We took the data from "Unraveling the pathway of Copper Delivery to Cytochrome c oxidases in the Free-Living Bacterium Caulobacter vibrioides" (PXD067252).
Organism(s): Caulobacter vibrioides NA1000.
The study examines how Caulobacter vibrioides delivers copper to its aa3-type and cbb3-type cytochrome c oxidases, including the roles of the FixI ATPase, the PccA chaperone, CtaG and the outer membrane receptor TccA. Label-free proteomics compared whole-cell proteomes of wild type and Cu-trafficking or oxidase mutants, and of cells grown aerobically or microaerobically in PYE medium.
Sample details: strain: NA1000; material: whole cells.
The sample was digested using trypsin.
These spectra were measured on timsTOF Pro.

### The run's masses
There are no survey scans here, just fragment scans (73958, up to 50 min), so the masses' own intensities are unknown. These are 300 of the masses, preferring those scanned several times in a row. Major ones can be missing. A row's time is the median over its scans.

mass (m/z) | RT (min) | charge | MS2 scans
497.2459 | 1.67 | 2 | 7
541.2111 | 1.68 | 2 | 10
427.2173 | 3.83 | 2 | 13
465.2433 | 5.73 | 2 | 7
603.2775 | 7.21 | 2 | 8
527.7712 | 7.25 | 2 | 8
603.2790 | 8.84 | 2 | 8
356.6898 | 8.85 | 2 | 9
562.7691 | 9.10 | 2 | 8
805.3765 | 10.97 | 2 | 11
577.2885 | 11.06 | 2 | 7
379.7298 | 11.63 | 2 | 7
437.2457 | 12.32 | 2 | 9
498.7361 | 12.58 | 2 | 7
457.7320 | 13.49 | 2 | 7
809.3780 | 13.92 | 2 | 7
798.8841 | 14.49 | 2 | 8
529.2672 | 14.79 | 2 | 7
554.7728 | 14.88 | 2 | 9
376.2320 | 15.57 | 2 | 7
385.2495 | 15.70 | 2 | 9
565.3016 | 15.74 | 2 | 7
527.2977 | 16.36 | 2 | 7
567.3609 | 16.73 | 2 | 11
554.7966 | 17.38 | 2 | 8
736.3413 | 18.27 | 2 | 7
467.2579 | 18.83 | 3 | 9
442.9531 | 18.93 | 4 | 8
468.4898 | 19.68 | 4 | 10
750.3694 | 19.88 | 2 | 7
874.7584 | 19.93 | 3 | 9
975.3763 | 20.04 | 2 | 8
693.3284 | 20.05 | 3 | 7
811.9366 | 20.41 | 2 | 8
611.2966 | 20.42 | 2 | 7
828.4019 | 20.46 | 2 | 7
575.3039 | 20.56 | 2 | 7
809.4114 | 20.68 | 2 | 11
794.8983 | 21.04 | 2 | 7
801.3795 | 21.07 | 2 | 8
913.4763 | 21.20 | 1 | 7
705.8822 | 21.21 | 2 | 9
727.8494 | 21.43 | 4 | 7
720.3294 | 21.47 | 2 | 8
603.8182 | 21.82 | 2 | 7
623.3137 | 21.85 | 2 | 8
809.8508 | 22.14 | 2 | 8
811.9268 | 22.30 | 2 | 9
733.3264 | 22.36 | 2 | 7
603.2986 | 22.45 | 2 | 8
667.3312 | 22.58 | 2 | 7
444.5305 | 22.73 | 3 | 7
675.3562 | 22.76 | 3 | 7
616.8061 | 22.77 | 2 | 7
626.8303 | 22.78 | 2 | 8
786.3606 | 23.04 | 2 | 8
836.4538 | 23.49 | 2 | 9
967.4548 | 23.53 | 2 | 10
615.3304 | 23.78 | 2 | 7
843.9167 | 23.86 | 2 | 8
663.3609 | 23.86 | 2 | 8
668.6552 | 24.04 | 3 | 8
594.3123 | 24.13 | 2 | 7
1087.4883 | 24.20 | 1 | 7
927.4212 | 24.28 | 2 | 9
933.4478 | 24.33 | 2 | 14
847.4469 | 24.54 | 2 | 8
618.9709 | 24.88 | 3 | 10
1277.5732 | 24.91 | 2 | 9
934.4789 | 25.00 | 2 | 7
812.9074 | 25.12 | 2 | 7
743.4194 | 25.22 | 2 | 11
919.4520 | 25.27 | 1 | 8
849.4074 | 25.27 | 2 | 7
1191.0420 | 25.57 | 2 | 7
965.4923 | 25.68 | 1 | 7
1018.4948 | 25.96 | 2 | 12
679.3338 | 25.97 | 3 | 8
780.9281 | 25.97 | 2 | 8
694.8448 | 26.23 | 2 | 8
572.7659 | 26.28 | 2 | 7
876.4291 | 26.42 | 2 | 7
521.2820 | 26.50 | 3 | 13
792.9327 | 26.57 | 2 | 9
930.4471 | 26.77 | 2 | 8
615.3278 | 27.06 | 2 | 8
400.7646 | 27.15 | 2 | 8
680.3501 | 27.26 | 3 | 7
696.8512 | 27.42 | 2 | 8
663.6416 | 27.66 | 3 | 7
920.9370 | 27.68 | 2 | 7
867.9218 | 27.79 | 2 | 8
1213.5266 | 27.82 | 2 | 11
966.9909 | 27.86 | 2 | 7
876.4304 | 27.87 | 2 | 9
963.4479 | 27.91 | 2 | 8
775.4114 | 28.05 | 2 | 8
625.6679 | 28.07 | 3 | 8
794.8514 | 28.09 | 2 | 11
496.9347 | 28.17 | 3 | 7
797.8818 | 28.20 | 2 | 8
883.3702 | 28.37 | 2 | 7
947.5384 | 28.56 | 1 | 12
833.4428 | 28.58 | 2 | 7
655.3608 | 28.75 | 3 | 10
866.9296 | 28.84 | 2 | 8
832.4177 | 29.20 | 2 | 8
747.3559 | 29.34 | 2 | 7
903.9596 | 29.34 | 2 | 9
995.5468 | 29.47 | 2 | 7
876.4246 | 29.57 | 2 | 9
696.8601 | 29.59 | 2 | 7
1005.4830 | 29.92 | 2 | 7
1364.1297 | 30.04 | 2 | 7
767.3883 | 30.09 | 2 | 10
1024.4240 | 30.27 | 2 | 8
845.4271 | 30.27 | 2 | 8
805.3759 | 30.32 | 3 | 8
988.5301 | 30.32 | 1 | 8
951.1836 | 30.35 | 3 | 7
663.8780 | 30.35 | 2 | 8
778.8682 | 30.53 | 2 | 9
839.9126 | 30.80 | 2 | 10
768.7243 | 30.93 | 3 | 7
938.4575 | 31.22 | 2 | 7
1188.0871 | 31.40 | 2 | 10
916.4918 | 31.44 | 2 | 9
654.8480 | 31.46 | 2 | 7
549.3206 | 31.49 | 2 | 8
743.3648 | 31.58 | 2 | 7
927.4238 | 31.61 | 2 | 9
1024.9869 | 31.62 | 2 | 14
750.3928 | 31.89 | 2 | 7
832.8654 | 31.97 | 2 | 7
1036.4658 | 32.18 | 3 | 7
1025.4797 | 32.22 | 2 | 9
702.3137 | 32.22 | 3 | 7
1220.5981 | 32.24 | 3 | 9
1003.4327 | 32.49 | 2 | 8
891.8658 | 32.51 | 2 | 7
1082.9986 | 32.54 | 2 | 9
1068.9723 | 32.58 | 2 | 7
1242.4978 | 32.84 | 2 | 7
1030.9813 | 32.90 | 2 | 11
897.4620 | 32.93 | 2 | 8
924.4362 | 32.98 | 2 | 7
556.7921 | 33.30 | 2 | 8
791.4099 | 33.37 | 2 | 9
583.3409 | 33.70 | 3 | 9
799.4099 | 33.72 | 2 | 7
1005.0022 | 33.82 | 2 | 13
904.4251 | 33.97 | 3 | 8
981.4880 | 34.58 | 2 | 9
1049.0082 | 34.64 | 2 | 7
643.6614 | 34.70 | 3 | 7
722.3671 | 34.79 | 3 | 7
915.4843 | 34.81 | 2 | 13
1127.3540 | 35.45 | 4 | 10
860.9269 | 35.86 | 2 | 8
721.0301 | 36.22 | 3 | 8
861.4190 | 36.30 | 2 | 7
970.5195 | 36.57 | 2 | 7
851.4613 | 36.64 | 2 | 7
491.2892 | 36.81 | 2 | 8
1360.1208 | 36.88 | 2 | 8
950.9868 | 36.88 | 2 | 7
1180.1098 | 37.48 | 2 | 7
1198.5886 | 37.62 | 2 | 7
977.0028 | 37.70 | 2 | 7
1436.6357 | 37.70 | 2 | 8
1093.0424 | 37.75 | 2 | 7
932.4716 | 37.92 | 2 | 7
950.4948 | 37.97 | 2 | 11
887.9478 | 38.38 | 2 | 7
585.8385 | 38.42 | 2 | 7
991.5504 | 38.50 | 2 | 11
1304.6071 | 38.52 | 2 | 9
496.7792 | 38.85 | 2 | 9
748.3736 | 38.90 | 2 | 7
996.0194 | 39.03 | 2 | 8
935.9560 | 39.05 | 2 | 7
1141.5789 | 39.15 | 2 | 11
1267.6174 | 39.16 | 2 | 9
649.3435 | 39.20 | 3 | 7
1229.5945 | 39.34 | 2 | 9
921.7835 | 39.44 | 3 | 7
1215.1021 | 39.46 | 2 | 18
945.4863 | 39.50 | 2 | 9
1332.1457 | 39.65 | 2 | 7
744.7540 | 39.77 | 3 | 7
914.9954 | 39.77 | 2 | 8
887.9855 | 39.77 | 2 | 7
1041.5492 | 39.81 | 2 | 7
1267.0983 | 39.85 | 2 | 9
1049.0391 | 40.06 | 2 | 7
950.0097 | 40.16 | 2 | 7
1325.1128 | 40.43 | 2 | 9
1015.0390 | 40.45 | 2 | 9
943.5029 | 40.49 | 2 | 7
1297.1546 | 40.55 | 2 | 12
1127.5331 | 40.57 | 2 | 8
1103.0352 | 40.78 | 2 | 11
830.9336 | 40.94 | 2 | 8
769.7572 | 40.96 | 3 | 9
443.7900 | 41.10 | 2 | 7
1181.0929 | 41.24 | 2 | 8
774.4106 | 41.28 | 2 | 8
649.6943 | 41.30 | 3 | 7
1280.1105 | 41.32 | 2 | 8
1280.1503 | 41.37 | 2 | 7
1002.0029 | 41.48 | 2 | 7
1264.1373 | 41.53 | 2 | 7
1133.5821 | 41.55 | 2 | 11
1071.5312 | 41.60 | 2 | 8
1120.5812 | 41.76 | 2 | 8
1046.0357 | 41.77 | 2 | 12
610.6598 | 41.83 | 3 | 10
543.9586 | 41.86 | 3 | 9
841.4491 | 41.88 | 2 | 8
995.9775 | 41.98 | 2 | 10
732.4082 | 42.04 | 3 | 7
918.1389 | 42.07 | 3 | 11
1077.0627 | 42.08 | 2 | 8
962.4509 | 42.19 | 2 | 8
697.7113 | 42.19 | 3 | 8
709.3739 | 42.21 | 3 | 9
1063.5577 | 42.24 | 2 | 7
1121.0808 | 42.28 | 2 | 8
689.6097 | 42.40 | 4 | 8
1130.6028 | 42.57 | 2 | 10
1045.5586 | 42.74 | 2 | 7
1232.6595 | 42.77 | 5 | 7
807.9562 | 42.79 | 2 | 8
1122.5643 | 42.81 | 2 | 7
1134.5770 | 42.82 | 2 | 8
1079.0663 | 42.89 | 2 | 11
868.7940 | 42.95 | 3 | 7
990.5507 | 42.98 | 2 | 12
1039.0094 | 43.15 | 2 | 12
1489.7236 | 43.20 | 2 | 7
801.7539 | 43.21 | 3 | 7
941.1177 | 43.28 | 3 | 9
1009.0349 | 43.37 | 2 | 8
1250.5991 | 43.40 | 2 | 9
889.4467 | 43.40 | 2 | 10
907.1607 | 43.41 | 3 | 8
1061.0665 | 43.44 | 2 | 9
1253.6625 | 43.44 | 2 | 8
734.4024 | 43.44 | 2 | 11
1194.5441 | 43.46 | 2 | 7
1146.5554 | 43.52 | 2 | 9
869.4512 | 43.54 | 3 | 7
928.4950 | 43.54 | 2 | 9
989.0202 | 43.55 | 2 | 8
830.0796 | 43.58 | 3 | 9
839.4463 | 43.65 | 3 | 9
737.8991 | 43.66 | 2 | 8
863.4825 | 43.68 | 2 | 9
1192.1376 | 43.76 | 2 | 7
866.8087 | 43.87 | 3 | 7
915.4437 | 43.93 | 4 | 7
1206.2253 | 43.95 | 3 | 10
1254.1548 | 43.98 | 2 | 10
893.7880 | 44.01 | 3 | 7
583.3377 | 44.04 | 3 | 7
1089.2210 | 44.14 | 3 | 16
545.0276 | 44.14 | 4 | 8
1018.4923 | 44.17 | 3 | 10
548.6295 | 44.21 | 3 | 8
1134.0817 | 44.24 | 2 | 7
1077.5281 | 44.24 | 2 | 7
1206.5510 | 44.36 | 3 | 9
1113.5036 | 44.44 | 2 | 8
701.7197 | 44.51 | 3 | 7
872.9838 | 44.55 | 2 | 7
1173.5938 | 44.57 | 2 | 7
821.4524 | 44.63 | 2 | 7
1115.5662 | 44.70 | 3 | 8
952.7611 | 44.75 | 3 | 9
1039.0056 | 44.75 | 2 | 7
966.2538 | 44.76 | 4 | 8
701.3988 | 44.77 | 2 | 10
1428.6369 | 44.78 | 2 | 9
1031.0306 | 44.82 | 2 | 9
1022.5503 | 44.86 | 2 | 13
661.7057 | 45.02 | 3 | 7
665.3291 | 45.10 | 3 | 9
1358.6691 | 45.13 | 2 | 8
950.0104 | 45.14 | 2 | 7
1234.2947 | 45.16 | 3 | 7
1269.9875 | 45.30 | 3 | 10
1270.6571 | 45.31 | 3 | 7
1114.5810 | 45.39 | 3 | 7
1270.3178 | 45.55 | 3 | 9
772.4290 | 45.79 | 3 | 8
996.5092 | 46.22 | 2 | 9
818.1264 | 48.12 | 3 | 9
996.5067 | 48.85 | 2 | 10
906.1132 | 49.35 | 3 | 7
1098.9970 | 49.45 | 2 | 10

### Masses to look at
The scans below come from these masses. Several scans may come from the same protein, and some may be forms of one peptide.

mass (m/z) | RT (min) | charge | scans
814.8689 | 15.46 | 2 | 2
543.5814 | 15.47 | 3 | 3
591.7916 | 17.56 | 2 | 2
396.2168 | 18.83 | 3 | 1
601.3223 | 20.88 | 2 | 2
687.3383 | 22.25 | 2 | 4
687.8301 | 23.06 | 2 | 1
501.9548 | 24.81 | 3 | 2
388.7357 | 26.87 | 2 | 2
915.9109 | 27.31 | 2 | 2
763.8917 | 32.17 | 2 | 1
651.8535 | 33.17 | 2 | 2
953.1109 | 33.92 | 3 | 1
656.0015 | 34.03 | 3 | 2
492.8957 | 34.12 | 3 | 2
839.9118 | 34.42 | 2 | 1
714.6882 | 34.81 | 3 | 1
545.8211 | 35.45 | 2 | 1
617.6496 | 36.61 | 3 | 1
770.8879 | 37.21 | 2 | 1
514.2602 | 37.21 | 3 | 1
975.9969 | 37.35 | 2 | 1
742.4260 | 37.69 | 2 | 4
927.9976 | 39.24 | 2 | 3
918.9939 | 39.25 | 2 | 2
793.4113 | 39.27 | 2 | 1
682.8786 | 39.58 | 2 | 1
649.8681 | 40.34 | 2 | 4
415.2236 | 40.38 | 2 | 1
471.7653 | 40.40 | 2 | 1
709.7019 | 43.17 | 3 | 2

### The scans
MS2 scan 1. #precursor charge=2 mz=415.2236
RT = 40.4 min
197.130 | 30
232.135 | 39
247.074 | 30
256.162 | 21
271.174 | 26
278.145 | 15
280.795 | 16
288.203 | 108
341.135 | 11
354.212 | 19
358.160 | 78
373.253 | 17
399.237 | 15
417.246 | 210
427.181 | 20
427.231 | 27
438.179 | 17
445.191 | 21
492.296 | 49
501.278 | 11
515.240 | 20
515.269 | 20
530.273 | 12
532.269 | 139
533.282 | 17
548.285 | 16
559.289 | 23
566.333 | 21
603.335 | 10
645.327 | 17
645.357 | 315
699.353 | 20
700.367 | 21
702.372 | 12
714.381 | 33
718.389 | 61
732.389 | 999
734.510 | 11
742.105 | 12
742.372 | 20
Marked peaks:
mz,ion
271.174,y2-NH3+
288.203,y2+
358.160,internal-LDE
399.237,y3-H2O+
417.246,y3+
445.191,internal-SLDE
532.269,y4+
645.357,y5+
714.381,y6-H2O+
732.389,y6+
Possible identities: {"PSLDELR": 0.99}
From: Large ribosomal subunit protein uL10 (rplJ, B8GZW1)

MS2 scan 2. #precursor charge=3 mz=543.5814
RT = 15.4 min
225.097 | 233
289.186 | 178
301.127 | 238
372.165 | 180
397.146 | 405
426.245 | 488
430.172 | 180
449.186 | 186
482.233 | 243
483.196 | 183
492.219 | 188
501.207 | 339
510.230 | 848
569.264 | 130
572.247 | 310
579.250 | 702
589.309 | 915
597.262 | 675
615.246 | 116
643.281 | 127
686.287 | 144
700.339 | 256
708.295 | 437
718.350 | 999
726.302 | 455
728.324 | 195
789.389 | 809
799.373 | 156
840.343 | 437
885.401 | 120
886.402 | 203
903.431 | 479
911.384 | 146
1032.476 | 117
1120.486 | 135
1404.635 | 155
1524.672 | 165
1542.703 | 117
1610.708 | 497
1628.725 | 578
Marked peaks:
mz,ion
225.097,b2+
289.186,y3+
301.127,internal-YH
372.165,internal-YHA
397.146,b4+
426.245,y4+
430.172,internal-EYH
482.233,a5+
492.219,b5-H2O+
501.207,internal-AEYH
510.230,b5+
569.264,a6+
579.250,b6-H2O+
589.309,y5+
597.262,b6+
700.339,y6-H2O+
708.295,b7-H2O+
718.350,y6+
726.302,b7+
789.389,y7+
840.343,b8+
886.402,y8-NH3+
903.431,y8+
911.384,b9+
1032.476,y9+
1404.635,y13+
1524.672,y14-NH3+
1628.725,precursor+
Possible identities: {"SHGDLSENAEYHAAK": 0.98}
From: Transcription elongation factor GreA (greA, B8H1V7)

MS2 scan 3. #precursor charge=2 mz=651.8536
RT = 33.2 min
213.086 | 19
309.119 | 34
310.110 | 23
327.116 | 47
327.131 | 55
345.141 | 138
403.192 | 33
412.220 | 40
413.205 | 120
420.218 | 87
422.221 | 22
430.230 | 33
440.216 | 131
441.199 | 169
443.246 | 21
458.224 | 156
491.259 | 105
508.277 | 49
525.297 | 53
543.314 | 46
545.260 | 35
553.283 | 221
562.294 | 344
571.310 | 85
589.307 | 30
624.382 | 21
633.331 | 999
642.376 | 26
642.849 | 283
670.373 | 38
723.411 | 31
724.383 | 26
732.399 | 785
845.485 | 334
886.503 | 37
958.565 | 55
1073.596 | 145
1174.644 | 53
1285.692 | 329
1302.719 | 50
Marked peaks:
mz,ion
213.086,b2-NH3+
327.131,b3-H2O+
345.141,b3+
403.192,y4-NH3+
420.218,y4+
430.230,a4+
440.216,b4-H2O+
441.199,b4-NH3+
458.224,b4+
491.259,y5+
543.314,a5+
562.294,y6+
571.310,b5+
633.331,y7+
642.849,precursor-H2O++
670.373,b6+
724.383,b7-NH3+
732.399,y8+
845.485,y9+
958.565,y10+
1073.596,y11+
1174.644,y12+
Possible identities: {"QTDLLVAAASTGR": 0.99}
From: 2-dehydro-3-deoxyphosphooctonate aldolase (kdsA, B8H5A9)

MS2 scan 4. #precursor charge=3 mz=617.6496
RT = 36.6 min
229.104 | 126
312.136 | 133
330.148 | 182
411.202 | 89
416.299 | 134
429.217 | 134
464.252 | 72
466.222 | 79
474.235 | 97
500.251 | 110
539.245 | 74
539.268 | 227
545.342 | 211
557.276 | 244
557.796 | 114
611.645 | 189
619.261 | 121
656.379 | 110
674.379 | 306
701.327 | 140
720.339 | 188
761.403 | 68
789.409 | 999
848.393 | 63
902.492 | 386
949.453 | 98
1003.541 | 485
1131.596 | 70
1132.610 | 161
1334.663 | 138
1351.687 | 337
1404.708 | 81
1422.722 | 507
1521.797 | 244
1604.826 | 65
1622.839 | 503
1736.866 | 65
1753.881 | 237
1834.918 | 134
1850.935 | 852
Marked peaks:
mz,ion
229.104,b2+
312.136,b3-H2O+
330.148,b3+
411.202,b4-H2O+
416.299,y3+
429.217,b4+
500.251,b5+
539.268,b6-H2O+
545.342,y4+
557.276,b6+
557.796,y9-NH3++
611.645,precursor-H2O+++
656.379,y5-H2O+
674.379,y5+
720.339,b7+
761.403,y13++
789.409,y6+
848.393,b8+
902.492,y7+
949.453,b9+
1003.541,y8+
1131.596,y9+
1334.663,y11-NH3+
1351.687,y11+
1404.708,y12-H2O+
1422.722,y12+
1521.797,y13+
1604.826,y14-H2O+
1622.839,y14+
1736.866,y15-NH3+
1753.881,y15+
1850.935,precursor+
Possible identities: {"PMTVAGYQTLDEELKR": 0.99}
From: Transcription elongation factor GreA (greA, B8H1V7)

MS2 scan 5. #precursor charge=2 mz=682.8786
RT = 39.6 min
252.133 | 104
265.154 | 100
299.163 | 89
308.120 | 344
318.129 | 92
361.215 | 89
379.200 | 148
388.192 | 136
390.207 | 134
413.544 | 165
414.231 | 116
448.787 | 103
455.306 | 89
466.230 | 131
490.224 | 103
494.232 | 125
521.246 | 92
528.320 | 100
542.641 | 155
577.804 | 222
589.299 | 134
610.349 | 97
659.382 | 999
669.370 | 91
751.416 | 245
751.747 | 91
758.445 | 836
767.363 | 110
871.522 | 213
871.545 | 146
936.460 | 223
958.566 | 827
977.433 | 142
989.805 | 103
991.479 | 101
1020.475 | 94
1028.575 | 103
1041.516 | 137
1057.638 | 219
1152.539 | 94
Marked peaks:
mz,ion
308.120,b3+
361.215,y3+
414.231,internal-SIVN
466.230,a5+
494.232,b5+
528.320,y5-NH3+
589.299,b6-H2O+
659.382,y6+
758.445,y7+
871.545,y8+
958.566,y9+
1057.638,y10+
Possible identities: {"SGYVSIVNLASVR": 0.99}
From: Molybdenum cofactor sulfurase related protein (CCNA_00915, A0A0H3C6N0)

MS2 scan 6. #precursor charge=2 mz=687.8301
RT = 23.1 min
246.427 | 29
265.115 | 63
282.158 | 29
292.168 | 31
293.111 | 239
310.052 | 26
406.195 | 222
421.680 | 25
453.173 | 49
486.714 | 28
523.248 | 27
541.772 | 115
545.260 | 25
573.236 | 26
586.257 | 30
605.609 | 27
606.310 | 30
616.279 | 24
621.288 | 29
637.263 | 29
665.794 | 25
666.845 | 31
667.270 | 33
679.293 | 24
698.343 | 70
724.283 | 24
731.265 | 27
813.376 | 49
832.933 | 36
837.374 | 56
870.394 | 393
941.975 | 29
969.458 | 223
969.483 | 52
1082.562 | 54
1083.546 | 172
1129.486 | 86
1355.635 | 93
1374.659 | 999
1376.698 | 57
Marked peaks:
mz,ion
265.115,a2+
293.111,b2+
406.195,b3+
453.173,internal-DHEA
541.772,y10++
545.260,b5-NH3+
606.310,y11++
698.343,y6+
813.376,y7+
870.394,y8+
969.458,y9+
1082.562,y10+
1129.486,b10+
Possible identities: {"YQ(deam)IVGDHEADVK": 0.98}
From: Transcription elongation factor GreA (greA, B8H1V7)

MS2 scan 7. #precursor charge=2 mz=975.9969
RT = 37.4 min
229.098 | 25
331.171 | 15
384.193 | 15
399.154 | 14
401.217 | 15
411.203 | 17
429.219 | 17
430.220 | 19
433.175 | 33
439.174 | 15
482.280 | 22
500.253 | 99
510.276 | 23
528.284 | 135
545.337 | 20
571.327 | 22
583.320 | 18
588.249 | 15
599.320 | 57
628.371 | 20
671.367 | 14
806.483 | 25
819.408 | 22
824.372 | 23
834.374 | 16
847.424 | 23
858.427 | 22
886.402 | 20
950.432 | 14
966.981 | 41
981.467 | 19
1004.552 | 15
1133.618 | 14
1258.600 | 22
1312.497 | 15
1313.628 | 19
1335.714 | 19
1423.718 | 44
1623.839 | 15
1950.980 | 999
Marked peaks:
mz,ion
411.203,b4-H2O+
429.219,b4+
510.276,b5-H2O+
528.284,b5+
545.337,y4+
571.327,a6+
599.320,b6+
819.408,b8+
966.981,precursor-H2O++
1423.718,y12+
1623.839,y14+
1950.980,precursor+
Possible identities: {"VPMTVAGYQ(deam)TLDEELKR": 0.75}
From: Transcription elongation factor GreA (greA, B8H1V7), if the peptide is right

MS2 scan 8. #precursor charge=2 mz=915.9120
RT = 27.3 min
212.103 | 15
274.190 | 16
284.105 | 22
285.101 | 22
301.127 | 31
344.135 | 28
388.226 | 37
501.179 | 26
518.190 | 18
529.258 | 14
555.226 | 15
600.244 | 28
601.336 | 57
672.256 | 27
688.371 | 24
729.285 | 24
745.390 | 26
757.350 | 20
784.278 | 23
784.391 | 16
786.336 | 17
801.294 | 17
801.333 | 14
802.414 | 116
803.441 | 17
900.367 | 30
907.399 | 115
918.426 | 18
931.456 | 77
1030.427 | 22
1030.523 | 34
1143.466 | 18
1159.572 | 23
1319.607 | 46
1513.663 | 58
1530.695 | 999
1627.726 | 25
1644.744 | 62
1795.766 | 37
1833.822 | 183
Marked peaks:
mz,ion
212.103,internal-NP
274.190,y2+
284.105,b2-NH3+
301.127,b2+
388.226,y3+
518.190,internal-C(cam)EVE
600.244,internal-PNC(cam)EV
601.336,y5+
672.256,b5+
688.371,y6+
729.285,internal-PNC(cam)EVE
745.390,y7+
757.350,y14-NH3++
784.278,b6-NH3+
784.391,y8-H2O+
801.294,b6+
802.414,y8+
900.367,b7+
907.399,precursor-NH3++
931.456,y9+
1030.523,y10+
1143.466,b10+
1159.572,y11+
1319.607,y12+
1513.663,y14-NH3+
1530.695,y14+
1627.726,y15-NH3+
1644.744,y15+
Possible identities: {"WNPNC(cam)EVEGGSNVNVR": 0.99}
From: TolA protein (tolA, A0A0H3CD06)

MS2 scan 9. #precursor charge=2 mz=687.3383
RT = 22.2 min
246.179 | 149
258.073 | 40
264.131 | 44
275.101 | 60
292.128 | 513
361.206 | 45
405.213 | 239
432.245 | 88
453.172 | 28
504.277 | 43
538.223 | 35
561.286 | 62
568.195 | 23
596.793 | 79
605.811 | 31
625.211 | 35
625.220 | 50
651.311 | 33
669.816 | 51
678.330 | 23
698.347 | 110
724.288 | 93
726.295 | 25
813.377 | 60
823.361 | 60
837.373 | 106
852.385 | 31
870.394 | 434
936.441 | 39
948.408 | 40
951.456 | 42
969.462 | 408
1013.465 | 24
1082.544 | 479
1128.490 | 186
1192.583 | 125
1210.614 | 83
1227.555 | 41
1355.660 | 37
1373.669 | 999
Against scan 6, this peptide measures about 0.98 Da lighter. Recurring here: that scan's y6+, y8+, y9+ and y10+. Shifted by that mass, divided by the ion's charge: that scan's b2+ to 292.128, b3+ to 405.213, b10+ to 1128.490, y11++ to 605.811.
Marked peaks:
mz,ion
246.179,y2+
264.131,a2+
275.101,b2-NH3+
292.128,b2+
361.206,y3+
405.213,b3+
432.245,y4+
453.172,internal-DHEA
504.277,b4+
561.286,y5+
596.793,y11-H2O++
605.811,y11++
678.330,precursor-H2O++
698.347,y6+
813.377,b7+
852.385,y8-H2O+
870.394,y8+
951.456,y9-H2O+
969.462,y9+
1013.465,b9+
1082.544,y10+
1128.490,b10+
1192.583,y11-H2O+
1210.614,y11+
1227.555,b11+
1373.669,precursor+
Possible identities: {"YQIVGDHEADVK": 0.99}
From: Transcription elongation factor GreA (greA, B8H1V7)

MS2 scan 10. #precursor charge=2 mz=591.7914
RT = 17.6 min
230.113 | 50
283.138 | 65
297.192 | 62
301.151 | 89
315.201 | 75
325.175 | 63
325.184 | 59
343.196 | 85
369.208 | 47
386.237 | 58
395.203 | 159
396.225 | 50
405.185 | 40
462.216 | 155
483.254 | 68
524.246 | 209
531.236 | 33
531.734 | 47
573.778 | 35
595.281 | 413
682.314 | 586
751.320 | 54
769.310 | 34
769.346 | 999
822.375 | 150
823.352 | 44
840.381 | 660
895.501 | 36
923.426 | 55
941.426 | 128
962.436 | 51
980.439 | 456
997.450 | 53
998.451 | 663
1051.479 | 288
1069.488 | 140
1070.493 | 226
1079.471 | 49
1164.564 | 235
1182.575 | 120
Marked peaks:
mz,ion
230.113,internal-AGT
301.151,internal-AGTA
315.201,a4+
325.184,b4-H2O+
343.196,b4+
395.203,y3+
396.225,b5-H2O+
462.216,y9-H2O++
483.254,b6-H2O+
524.246,y4+
595.281,y5+
682.314,y6+
769.346,y7+
822.375,y8-H2O+
823.352,y8-NH3+
840.381,y8+
923.426,y9-H2O+
941.426,y9+
980.439,y10-H2O+
998.451,y10+
1051.479,y11-H2O+
1069.488,y11+
1182.575,precursor+
Possible identities: {"LAGTASSAEYGR": 0.99}
From: Glycosyltransferase (CCNA_01065, A0A0H3C5G2)

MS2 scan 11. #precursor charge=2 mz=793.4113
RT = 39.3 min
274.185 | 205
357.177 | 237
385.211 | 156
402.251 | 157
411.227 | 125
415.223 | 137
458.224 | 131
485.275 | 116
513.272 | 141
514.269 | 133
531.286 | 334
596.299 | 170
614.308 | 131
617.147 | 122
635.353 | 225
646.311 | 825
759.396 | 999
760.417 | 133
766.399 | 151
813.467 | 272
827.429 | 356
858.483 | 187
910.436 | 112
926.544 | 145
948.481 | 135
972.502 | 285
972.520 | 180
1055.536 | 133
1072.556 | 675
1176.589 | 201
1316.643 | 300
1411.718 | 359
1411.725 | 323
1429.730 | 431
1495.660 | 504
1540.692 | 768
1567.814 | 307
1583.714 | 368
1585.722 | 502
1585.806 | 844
Marked peaks:
mz,ion
274.185,y2+
357.177,internal-LDQ
385.211,b4+
402.251,y4+
458.224,internal-LDQT
485.275,a5+
513.272,b5+
514.269,y5-NH3+
531.286,y5+
596.299,b6-H2O+
614.308,b6+
646.311,y6+
759.396,y7+
827.429,b8+
858.483,y8+
972.502,y9+
1055.536,b10+
1316.643,y12+
1411.718,b14+
1429.730,y13+
Possible identities: {"GVLDQTNVLDEAGVR": 0.99}
From: Large ribosomal subunit protein uL10 (rplJ, B8GZW1)

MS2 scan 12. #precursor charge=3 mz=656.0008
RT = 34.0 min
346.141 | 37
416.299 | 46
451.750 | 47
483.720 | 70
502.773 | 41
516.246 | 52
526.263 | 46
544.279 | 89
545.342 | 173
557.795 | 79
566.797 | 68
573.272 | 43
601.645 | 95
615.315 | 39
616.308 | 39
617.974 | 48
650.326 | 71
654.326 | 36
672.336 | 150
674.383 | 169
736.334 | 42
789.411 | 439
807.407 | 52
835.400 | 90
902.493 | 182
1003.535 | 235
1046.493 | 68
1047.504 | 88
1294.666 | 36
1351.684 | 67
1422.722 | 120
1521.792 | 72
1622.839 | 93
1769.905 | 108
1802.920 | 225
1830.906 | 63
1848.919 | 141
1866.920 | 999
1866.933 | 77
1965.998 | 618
Relative to scan 4, the neutral mass is about 115.05 Da heavier. Recurring here: scan 4's y5+, y6+, y7+, y8+, y11+, y12+, y13+ and y14+. Moved by the same mass: that scan's b4+ to 544.279 (b5+ here), b5+ to 615.315 (b6+ here), b6+ to 672.336 (b7+ here), b7+ to 835.400 (b8+ here).
Marked peaks:
mz,ion
346.141,internal-PM(ox)T
416.299,y3+
451.750,y7++
516.246,internal-PM(ox)TVA
526.263,b5-H2O+
544.279,b5+
545.342,y4+
557.795,y9-NH3++
573.272,internal-PM(ox)TVAG
615.315,b6+
650.326,precursor-NH3+++
654.326,b7-H2O+
672.336,b7+
674.383,y5+
789.411,y6+
807.407,a8+
835.400,b8+
902.493,y7+
1003.535,y8+
1046.493,b10-H2O+
1047.504,b10-H2O+ M+1
1294.666,y10+
1351.684,y11+
1422.722,y12+
1521.792,y13+
1622.839,y14+
1802.920,y16-CH4SO+
1848.919,y16-H2O+
1866.920,y16+
1965.998,precursor+
Possible identities: {"VPM(ox)TVAGYQTLDEELKR": 0.99}
From: Transcription elongation factor GreA (greA, B8H1V7)

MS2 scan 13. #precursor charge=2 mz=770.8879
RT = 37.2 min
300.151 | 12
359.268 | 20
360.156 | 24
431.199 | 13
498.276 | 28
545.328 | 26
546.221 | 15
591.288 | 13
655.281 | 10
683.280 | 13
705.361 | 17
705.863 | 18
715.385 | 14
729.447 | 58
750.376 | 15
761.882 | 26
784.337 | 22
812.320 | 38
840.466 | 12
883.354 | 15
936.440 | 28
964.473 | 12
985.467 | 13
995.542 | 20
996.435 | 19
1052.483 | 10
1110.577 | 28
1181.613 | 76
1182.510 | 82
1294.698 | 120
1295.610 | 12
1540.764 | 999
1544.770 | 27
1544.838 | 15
Marked peaks:
mz,ion
359.268,y3+
360.156,b3+
431.199,b4+
498.276,y9++
545.328,y5+
546.221,b5+
655.281,a6+
683.280,b6+
705.361,y13++
705.863,y13++ M+1
729.447,y7+
761.882,precursor-H2O++
812.320,b7+
840.466,y8-H2O+
883.354,b8+
995.542,y9+
996.435,b9+
1110.577,y10+
1181.613,y11+
1182.510,b11+
1294.698,y12+
1295.610,b12+
1540.764,precursor+
Possible identities: {"MDIADHEALADLVK": 0.99}
From: UDP-N-acetylglucosamine 4-epimerase (CCNA_02463, A0A0H3CC61)

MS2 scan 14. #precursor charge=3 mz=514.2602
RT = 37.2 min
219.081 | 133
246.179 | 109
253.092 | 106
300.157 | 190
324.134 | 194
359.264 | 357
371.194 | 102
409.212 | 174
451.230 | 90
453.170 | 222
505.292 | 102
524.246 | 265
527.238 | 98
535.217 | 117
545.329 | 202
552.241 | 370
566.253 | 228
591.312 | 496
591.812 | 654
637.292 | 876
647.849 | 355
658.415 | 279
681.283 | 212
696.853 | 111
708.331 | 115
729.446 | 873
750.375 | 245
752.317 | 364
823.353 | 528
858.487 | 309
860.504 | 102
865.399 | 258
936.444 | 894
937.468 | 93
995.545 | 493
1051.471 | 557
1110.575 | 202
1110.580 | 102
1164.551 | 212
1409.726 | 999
Same neutral mass as scan 13, in a different charge state and at about the same time. Recurring here: scan 13's y3+, y5+, y7+, y9+ and y10+.
Marked peaks:
mz,ion
219.081,a2+
246.179,y2+
300.157,internal-DIA
359.264,y3+
371.194,internal-ALAD
451.230,internal-HEAL
453.170,internal-ADHE
545.329,y5+
591.312,y11++
591.812,y11++ M+1
647.849,y12++
658.415,y6+
696.853,y13-NH3++
729.446,y7+
858.487,y8+
995.545,y9+
1110.580,y10+
1409.726,y13+
Possible identities: {"MDIADHEALADLVK": 0.99}
From: UDP-N-acetylglucosamine 4-epimerase (CCNA_02463, A0A0H3CC61)

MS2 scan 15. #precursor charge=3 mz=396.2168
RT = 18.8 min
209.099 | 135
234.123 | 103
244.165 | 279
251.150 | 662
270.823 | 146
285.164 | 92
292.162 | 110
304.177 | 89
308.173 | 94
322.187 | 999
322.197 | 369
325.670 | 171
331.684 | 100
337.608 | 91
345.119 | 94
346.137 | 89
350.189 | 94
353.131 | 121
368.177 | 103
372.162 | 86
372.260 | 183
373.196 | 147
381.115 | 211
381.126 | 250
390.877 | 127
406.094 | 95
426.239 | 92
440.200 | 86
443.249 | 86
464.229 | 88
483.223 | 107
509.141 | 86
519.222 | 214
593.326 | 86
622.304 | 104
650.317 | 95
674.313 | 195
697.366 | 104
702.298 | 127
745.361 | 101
Marked peaks:
mz,ion
244.165,y2+
251.150,b2+
304.177,b3-H2O+
322.187,b3+
368.177,y6-NH3++
372.260,y3+
Possible identities: {"LHALC(cam)GYKPK": 0.90}
From: UDP-N-acetylglucosamine 4-epimerase (CCNA_02463, A0A0H3CC61)

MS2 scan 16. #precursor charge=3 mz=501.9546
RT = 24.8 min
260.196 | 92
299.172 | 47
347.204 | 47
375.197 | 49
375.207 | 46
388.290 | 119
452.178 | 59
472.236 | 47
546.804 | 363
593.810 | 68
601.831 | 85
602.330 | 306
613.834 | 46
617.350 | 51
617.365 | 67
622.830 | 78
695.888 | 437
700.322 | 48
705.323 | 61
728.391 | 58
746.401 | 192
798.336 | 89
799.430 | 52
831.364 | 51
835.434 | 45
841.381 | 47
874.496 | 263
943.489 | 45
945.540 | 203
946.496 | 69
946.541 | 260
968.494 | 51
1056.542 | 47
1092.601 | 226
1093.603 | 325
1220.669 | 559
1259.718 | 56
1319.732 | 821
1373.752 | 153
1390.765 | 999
Marked peaks:
mz,ion
260.196,y2+
299.172,internal-AVQ
347.204,internal-FAK
388.290,y3+
546.804,y9++
601.831,y10-H2O++
602.330,y10-NH3++
613.834,b11-H2O++
617.365,y5+
622.830,b11++
695.888,y12++
728.391,y6-H2O+
746.401,y6+
874.496,y7+
945.540,y8+
1092.601,y9+
1220.669,y10+
1319.732,y11+
1373.752,y12-NH3+
1390.765,y12+
Possible identities: {"IAVQFAKENDKLK": 0.99}
From: Large ribosomal subunit protein uL10 (rplJ, B8GZW1)

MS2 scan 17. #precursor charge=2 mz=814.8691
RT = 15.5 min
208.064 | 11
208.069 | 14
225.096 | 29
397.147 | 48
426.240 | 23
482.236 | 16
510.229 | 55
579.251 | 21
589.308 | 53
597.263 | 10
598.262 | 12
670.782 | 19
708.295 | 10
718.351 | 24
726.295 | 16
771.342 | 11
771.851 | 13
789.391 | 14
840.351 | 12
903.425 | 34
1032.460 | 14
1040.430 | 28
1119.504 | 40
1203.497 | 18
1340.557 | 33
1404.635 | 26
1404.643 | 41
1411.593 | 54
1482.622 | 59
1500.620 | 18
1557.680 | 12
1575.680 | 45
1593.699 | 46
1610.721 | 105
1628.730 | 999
The same neutral mass as scan 2, at another charge and at about the same time. The peaks in common include that scan's b8+, y4+, y5+, y6+, y7+, y8+, y9+ and y13+.
Marked peaks:
mz,ion
225.096,b2+
397.147,b4+
426.240,y4+
482.236,a5+
510.229,b5+
579.251,b6-H2O+
589.308,y5+
597.263,b6+
670.782,b12++
708.295,b7-H2O+
718.351,y6+
726.295,b7+
771.342,y14++
789.391,y7+
840.351,b8+
903.425,y8+
1032.460,y9+
1040.430,b10+
1119.504,y10+
1203.497,b11+
1340.557,b12+
1404.643,y13+
1411.593,b13+
1482.622,b14+
1628.730,precursor+
Possible identities: {"SHGDLSENAEYHAAK": 0.99}
From: Transcription elongation factor GreA (greA, B8H1V7)

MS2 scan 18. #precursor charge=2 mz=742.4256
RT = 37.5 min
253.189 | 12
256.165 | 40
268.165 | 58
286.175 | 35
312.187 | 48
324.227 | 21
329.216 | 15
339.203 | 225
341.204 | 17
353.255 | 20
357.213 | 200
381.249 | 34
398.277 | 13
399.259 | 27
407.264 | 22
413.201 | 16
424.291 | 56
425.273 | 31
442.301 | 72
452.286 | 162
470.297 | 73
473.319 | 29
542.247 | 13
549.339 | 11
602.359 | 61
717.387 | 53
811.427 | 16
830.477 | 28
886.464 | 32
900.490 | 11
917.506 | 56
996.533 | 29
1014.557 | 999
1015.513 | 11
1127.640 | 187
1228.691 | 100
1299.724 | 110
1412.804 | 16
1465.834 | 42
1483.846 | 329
Marked peaks:
mz,ion
256.165,b3+
268.165,internal-LAT-H2O
286.175,internal-LAT
329.216,a4+
339.203,b4-H2O+
357.213,b4+
399.259,internal-LATL
413.201,internal-PSLD
442.301,a5+
452.286,b5-H2O+
470.297,b5+
473.319,y4+
542.247,internal-PSLDE
549.339,b6-H2O+
602.359,y5+
717.387,y6+
830.477,y7+
917.506,y8+
1014.557,y9+
1127.640,y10+
1228.691,y11+
1299.724,y12+
1412.804,y13+
1483.846,precursor+
Possible identities: {"ALATLPSLDELRGK": 0.99}
From: Large ribosomal subunit protein uL10 (rplJ, B8GZW1)

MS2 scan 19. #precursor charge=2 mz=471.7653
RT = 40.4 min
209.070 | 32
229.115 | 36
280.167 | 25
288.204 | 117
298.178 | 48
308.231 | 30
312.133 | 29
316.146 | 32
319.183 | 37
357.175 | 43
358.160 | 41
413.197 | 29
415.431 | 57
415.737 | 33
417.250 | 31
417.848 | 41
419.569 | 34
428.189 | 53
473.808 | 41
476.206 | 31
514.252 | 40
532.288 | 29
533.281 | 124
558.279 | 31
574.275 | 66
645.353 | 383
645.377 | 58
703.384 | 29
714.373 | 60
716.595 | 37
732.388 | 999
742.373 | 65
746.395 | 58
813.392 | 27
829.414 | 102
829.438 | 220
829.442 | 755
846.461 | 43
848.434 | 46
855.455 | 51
Relative to scan 1, this peptide measures about 113.08 Da heavier. Shared peaks include scan 1's y2+, y3+, y5+ and y6+.
Marked peaks:
mz,ion
280.167,b3-H2O+
288.204,y2+
298.178,b3+
358.160,internal-LDE
417.250,y3+
645.353,y5+
714.373,y6-H2O+
732.388,y6+
829.442,y7+
Possible identities: {"LPSLDELR": 0.98}
From: Large ribosomal subunit protein uL10 (rplJ, B8GZW1)

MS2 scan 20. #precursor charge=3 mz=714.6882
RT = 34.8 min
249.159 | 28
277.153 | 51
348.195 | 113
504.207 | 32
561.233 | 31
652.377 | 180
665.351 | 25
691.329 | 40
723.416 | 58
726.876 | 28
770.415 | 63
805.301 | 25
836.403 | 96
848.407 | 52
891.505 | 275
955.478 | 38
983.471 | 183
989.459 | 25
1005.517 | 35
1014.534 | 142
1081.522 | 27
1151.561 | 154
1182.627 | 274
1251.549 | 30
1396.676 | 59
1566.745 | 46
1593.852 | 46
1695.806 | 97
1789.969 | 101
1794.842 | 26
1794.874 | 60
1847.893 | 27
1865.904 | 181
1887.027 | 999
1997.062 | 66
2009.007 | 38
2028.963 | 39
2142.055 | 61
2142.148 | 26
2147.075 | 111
Marked peaks:
mz,ion
249.159,a2+
277.153,b2+
348.195,b3+
504.207,internal-PSGFD
652.377,y6+
691.329,b6+
723.416,y7+
848.407,y17++
891.505,y9+
989.459,b10+
1251.549,b12+
1566.745,y16+
1695.806,y17+
1794.874,y18+
1847.893,y19-H2O+
1865.904,y19+
2028.963,y20+
2142.055,precursor+
Possible identities: {"LYAVEDGPSGFDPAAPAHISK": 0.99}
From: Molybdenum cofactor sulfurase related protein (CCNA_00915, A0A0H3C6N0)

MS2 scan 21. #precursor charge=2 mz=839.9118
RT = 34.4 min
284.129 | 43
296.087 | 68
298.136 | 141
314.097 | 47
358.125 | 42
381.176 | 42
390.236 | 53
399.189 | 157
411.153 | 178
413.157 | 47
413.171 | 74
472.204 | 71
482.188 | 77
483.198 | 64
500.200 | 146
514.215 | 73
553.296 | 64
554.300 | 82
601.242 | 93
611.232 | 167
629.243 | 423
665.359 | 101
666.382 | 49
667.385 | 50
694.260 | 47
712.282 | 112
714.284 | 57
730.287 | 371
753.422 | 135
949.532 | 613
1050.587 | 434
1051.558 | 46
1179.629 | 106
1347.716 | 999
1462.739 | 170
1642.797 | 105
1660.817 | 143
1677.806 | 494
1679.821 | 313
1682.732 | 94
Marked peaks:
mz,ion
314.097,b3-H2O+
390.236,y4+
399.189,internal-PAET
411.153,b4-H2O+
472.204,a5+
482.188,b5-H2O+
500.200,b5+
553.296,y5+
611.232,b6-H2O+
629.243,b6+
665.359,y13-H2O++
666.382,y6+
712.282,b7-H2O+
730.287,b7+
753.422,y7+
949.532,y9+
1050.587,y10+
1179.629,y11+
1347.716,y13+
1462.739,y14+
Possible identities: {"ESDPAETPVSLYAATK": 0.99}
From: UDP-N-acetylglucosamine 4-epimerase (CCNA_02463, A0A0H3CC61)

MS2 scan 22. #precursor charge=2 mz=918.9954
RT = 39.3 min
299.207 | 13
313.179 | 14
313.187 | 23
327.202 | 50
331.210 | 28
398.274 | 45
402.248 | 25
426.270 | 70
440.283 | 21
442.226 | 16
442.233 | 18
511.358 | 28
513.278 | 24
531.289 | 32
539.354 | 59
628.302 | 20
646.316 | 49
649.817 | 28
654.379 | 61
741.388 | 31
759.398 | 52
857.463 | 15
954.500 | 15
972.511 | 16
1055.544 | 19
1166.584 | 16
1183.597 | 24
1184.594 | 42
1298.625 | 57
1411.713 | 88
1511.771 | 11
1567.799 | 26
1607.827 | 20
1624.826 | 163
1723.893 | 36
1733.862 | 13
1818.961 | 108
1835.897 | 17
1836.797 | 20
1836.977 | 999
Marked peaks: none made
Possible identities: not identified

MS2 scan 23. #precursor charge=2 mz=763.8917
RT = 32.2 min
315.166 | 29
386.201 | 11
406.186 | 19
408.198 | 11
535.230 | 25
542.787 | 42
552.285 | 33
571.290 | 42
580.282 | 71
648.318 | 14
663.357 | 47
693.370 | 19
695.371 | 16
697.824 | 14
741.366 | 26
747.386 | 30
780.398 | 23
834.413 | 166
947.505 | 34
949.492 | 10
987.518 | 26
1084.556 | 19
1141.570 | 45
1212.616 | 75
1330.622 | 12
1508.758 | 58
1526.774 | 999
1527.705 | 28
Marked peaks:
mz,ion
315.166,b3+
386.201,b4+
406.186,y3+
535.230,y4+
542.787,y9++
552.285,b11-H2O++
571.290,y10++
580.282,b6+
648.318,y5+
663.357,y12++
693.370,b7+
747.386,y6+
780.398,b8+
834.413,y7+
947.505,y8+
1084.556,y9+
1141.570,y10+
1212.616,y11+
1526.774,precursor+
Possible identities: {"SNLAGHLSVLEAC(cam)R": 0.99}
From: UDP-N-acetylglucosamine 4-epimerase (CCNA_02463, A0A0H3CC61)

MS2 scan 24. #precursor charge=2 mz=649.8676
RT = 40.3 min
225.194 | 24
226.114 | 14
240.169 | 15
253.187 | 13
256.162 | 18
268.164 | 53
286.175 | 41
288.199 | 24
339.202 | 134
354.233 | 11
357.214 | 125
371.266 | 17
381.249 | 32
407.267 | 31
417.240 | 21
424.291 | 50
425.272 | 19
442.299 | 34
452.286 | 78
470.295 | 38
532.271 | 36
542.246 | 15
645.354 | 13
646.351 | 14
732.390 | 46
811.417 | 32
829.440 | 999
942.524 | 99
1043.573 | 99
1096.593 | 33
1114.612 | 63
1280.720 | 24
Relative to scan 18, the neutral mass is about 185.12 Da lighter. Shared peaks include that scan's b3+, b4+ and b5+. Moved by the same mass: scan 18's y4+ to 288.199 (y2+ here), y5+ to 417.240 (y3+ here), y6+ to 532.271 (y4+ here), y7+ to 645.354 (y5+ here), y8+ to 732.390 (y6+ here).
Marked peaks:
mz,ion
256.162,b3+
268.164,internal-LAT-H2O
286.175,internal-LAT
288.199,y2+
339.202,b4-H2O+
357.214,b4+
417.240,y3+
442.299,a5+
452.286,b5-H2O+
470.295,b5+
532.271,y4+
542.246,internal-PSLDE
645.354,y5+
732.390,y6+
811.417,y7-H2O+
829.440,y7+
942.524,y8+
1043.573,y9+
1096.593,y10-H2O+
1114.612,y10+
Possible identities: {"ALATLPSLDELR": 0.99}
From: Large ribosomal subunit protein uL10 (rplJ, B8GZW1)

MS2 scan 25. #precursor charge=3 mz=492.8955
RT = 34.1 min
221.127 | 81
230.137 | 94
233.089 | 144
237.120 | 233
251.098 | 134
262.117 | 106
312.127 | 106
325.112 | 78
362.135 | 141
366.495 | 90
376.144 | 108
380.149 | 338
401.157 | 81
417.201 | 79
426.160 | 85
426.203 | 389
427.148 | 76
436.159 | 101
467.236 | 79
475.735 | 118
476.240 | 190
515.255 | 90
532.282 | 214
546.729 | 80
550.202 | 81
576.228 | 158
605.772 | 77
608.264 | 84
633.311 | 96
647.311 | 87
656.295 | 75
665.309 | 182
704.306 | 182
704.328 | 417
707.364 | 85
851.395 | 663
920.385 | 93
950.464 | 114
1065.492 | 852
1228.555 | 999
Marked peaks:
mz,ion
221.127,a2+
475.735,y7++
605.772,y9-H2O++
633.311,y5-H2O+
950.464,y7+
1065.492,y8+
1228.555,y9+
Possible identities: {"TFYDLWDTPYR": 0.75}
From: Glycosyltransferase (CCNA_01065, A0A0H3C5G2), if the peptide is right

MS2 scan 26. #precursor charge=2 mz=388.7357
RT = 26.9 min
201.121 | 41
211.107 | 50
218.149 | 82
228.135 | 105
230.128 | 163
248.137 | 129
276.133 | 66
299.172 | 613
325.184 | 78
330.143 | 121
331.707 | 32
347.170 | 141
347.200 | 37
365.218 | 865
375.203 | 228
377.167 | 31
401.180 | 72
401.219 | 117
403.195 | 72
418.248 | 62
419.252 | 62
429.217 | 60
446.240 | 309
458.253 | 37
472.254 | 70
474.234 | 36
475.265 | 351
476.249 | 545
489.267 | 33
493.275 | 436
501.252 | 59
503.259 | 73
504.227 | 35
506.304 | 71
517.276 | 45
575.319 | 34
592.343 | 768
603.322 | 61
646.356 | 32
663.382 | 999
Compared with scan 16, the neutral mass is about 727.39 Da lighter. Shifted by that mass: that scan's y8+ to 218.149 (y2+ here), y9+ to 365.218 (y3+ here), y10+ to 493.275 (y4+ here), y11+ to 592.343 (y5+ here), y12+ to 663.382 (y6+ here).
Marked peaks:
mz,ion
201.121,y2-NH3+
218.149,y2+
228.135,internal-VQ
248.137,internal-QF-CO
276.133,internal-QF
299.172,internal-AVQ
347.170,internal-QFA
365.218,y3+
375.203,internal-VQF
446.240,internal-AVQF
475.265,y4-H2O+
476.249,y4-NH3+
493.275,y4+
575.319,y5-NH3+
592.343,y5+
646.356,y6-NH3+
663.382,y6+
Possible identities: {"IAVQFAK": 0.99}
From: Large ribosomal subunit protein uL10 (rplJ, B8GZW1)

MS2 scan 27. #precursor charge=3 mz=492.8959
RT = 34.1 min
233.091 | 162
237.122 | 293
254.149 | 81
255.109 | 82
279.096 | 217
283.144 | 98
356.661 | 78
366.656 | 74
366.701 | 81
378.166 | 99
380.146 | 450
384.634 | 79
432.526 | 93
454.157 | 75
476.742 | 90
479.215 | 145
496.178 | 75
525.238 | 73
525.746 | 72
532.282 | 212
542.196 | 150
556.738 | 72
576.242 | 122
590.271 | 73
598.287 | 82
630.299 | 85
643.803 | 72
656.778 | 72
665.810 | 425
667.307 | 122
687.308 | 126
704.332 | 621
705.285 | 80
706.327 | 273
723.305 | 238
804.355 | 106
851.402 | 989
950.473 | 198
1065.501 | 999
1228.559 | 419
Marked peaks:
mz,ion
950.473,y7+
1065.501,y8+
1228.559,y9+
Possible identities: {"TFYDLWDTPYR": 0.90}
From: Glycosyltransferase (CCNA_01065, A0A0H3C5G2)

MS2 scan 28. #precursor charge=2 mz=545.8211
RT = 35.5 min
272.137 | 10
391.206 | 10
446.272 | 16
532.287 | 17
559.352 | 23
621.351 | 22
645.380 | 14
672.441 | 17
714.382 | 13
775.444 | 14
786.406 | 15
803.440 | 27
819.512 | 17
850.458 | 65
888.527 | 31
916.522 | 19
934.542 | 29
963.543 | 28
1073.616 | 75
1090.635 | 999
Marked peaks:
mz,ion
272.137,b2+
391.206,a3+
446.272,y4+
532.287,b4+
559.352,y5+
645.380,b5+
672.441,y6+
714.382,b6-H2O+
775.444,a7+
786.406,b7-NH3+
803.440,b7+
819.512,y7+
888.527,a8+
916.522,b8+
934.542,y8+
1090.635,precursor+
Possible identities: {"RDFLISALR": 0.99}
From: Conserved hypothetical membrane protein (CCNA_02984, A0A0H3CDL6)

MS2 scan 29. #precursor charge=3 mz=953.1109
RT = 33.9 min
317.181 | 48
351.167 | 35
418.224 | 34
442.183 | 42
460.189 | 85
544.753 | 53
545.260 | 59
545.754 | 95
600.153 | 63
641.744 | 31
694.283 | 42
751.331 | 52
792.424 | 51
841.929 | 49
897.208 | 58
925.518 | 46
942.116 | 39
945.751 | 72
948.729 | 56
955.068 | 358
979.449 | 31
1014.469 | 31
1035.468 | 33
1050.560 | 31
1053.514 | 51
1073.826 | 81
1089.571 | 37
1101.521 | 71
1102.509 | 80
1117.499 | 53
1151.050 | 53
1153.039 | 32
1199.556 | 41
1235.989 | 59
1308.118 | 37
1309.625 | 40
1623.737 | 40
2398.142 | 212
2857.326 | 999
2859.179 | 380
Marked peaks:
mz,ion
442.183,b4-H2O+
460.189,b4+
544.753,y12++
545.260,y12++ M+1
1101.521,y22++
1151.050,y23++
1199.556,y24++
1308.118,y26++
1623.737,b15-H2O+
2398.142,y24+
2857.326,precursor+
Possible identities: {"EIGC(cam)PVVFDATHSVQ(deam)QPGGQGTSSGGQR": 0.25, "EIGC(cam)PVVFDATHSVQQPGGQ(deam)GTSSGGQR": 0.10, "EIGC(cam)PVVFDATHSVQQPGGQGTSSGGQ(deam)R": 0.10, "EIGC(cam)PVVFDATHSVQQ(deam)PGGQGTSSGGQR": 0.10}
These differ only in where the modification sits.
From: 2-dehydro-3-deoxyphosphooctonate aldolase (kdsA, B8H5A9), if the peptide is right

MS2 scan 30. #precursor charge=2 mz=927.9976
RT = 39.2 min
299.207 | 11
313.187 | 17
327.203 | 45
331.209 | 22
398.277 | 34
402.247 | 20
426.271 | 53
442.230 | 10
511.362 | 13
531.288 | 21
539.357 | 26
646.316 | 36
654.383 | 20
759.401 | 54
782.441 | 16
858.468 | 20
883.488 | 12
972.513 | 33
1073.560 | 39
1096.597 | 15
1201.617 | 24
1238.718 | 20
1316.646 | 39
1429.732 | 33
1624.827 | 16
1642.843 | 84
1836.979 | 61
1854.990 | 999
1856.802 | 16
Against scan 11, this peptide measures about 269.17 Da heavier. The peaks in common include that scan's y4+, y5+, y6+, y7+, y8+, y9+, y12+ and y13+. Shifted by that mass: that scan's b4+ to 654.383 (b7+ here), b5+ to 782.441 (b8+ here), b6+ to 883.488 (b9+ here), b8+ to 1096.597 (b11+ here).
Marked peaks:
mz,ion
299.207,a4+
313.187,internal-VGGV
327.203,b4+
331.209,y3+
398.277,a5+
402.247,y4+
426.271,b5+
442.230,internal-NVLD
511.362,a6+
531.288,y5+
539.357,b6+
646.316,y6+
654.383,b7+
759.401,y7+
782.441,b8+
858.468,y8+
883.488,b9+
972.513,y9+
1073.560,y10+
1096.597,b11+
1201.617,y11+
1316.646,y12+
1429.732,y13+
1624.827,y16-H2O+
1642.843,y16+
1854.990,precursor+
Possible identities: {"IVGGVLDQTNVLDEAGVR": 0.99}
From: Large ribosomal subunit protein uL10 (rplJ, B8GZW1)

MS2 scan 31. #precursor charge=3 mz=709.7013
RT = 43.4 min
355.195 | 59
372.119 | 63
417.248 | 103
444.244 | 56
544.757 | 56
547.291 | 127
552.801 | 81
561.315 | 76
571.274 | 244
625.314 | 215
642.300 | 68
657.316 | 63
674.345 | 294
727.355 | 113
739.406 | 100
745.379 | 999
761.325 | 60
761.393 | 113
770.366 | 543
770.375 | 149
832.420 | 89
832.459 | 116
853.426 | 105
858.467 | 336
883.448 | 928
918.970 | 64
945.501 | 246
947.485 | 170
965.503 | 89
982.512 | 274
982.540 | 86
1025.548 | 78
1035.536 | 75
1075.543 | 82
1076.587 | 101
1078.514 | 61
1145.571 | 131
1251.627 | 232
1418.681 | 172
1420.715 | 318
Marked peaks: none made
Possible identities: no reliable match
Some peaks fit a peptide that may have been co-isolated: KPETDAQLVAESIAQQLER (3+), giving b3+ 355.195, y3+ 417.248, b5+ 571.274, b7+ 770.366, b8+ 883.448

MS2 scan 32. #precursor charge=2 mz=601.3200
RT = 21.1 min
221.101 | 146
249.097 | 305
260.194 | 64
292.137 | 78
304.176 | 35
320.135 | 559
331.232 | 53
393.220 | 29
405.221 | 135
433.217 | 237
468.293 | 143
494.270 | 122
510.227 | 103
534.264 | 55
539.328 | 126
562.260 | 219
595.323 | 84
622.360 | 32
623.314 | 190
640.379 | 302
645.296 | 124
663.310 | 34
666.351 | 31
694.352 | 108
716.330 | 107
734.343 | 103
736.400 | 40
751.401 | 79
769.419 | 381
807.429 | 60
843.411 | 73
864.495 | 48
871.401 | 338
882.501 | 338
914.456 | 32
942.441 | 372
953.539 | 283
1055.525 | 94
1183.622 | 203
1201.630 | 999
Marked peaks:
mz,ion
221.101,a2+
249.097,b2+
260.194,y2+
292.137,a3+
320.135,b3+
331.232,y3+
393.220,internal-AHAL
405.221,a4+
433.217,b4+
468.293,y4+
534.264,a5+
539.328,y5+
562.260,b5+
622.360,y6-H2O+
640.379,y6+
645.296,b6-H2O+
663.310,b6+
716.330,b7-H2O+
734.343,b7+
751.401,y7-H2O+
769.419,y7+
843.411,a8+
864.495,y8-H2O+
871.401,b8+
882.501,y8+
942.441,b9+
953.539,y9+
1055.525,b10+
1201.630,precursor+
Possible identities: {"(pyro)-QHALETAHALK": 0.99}
From: 2-dehydro-3-deoxyphosphooctonate aldolase (kdsA, B8H5A9)

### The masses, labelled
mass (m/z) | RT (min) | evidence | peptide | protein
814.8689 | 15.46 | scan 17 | SHGDLSENAEYHAAK | greA
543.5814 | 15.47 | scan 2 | SHGDLSENAEYHAAK | greA
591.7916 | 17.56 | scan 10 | LAGTASSAEYGR | Glycosyltransferase (A0A0H3C5G2)
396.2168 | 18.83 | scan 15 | LHALC(cam)GYKPK | UDP-N-acetylglucosamine 4-epimerase (A0A0H3CC61)
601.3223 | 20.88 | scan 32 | (pyro)-QHALETAHALK | kdsA
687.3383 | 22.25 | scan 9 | YQIVGDHEADVK | greA
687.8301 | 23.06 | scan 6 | YQ(deam)IVGDHEADVK | greA
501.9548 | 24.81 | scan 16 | IAVQFAKENDKLK | rplJ
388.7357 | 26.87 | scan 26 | IAVQFAK | rplJ
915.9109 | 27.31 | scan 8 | WNPNC(cam)EVEGGSNVNVR | tolA
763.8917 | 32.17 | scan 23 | SNLAGHLSVLEAC(cam)R | UDP-N-acetylglucosamine 4-epimerase (A0A0H3CC61)
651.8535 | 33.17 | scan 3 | QTDLLVAAASTGR | kdsA
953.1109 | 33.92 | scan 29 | EIGC(cam)PVVFDATHSVQ(deam)QPGGQGTSSGGQR (only a guess) | kdsA, if the peptide is right
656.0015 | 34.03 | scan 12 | VPM(ox)TVAGYQTLDEELKR | greA
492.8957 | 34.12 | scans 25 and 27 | TFYDLWDTPYR | Glycosyltransferase (A0A0H3C5G2)
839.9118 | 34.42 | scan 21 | ESDPAETPVSLYAATK | UDP-N-acetylglucosamine 4-epimerase (A0A0H3CC61)
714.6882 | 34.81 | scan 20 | LYAVEDGPSGFDPAAPAHISK | Molybdenum cofactor sulfurase related protein (A0A0H3C6N0)
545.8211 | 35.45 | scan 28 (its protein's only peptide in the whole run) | RDFLISALR | Conserved hypothetical membrane protein (A0A0H3CDL6) (rests on one peptide)
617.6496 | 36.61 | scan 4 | PMTVAGYQTLDEELKR | greA
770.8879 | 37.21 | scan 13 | MDIADHEALADLVK | UDP-N-acetylglucosamine 4-epimerase (A0A0H3CC61)
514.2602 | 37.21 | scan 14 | MDIADHEALADLVK | UDP-N-acetylglucosamine 4-epimerase (A0A0H3CC61)
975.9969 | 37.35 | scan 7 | VPMTVAGYQ(deam)TLDEELKR (uncertain) | greA, if the peptide is right
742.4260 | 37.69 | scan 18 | ALATLPSLDELRGK | rplJ
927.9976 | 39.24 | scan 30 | IVGGVLDQTNVLDEAGVR | rplJ
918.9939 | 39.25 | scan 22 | no label | -
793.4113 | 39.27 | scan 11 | GVLDQTNVLDEAGVR | rplJ
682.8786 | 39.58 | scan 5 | SGYVSIVNLASVR | Molybdenum cofactor sulfurase related protein (A0A0H3C6N0)
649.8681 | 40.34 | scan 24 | ALATLPSLDELR | rplJ
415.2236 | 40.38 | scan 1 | PSLDELR | rplJ
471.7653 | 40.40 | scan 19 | LPSLDELR | rplJ
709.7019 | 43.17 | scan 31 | no label | -

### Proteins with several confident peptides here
- Scans 1, 11, 16, 18, 19, 24, 26 and 30: 8 peptides of Large ribosomal subunit protein uL10 (rplJ, B8GZW1). These scans cover residues 92-136 of its 172 residues.
- Scans 2, 4, 6, 9, 12 and 17: 4 peptides of Transcription elongation factor GreA (greA, B8H1V7). These scans cover residues 4-20, 38-52 and 104-115 of its 157 residues. Scan 7 may belong here too.
- Scans 3 and 32: 2 peptides of 2-dehydro-3-deoxyphosphooctonate aldolase (kdsA, B8H5A9). These scans cover residues 44-54 and 133-145 of its 287 residues. Scan 29 may belong here too.
- Scans 5 and 20: 2 peptides of Molybdenum cofactor sulfurase related protein (CCNA_00915, A0A0H3C6N0). These scans cover residues 37-57 and 138-150 of its 253 residues.
- Scans 10 and 27: 2 peptides of Glycosyltransferase (CCNA_01065, A0A0H3C5G2). These scans cover residues 93-103 and 203-214 of its 345 residues. Scan 25 may belong here too.
- Scans 13, 14, 15, 21 and 23: 4 peptides of UDP-N-acetylglucosamine 4-epimerase (CCNA_02463, A0A0H3CC61). These scans cover residues 63-76, 105-118, 146-161 and 296-305 of its 324 residues.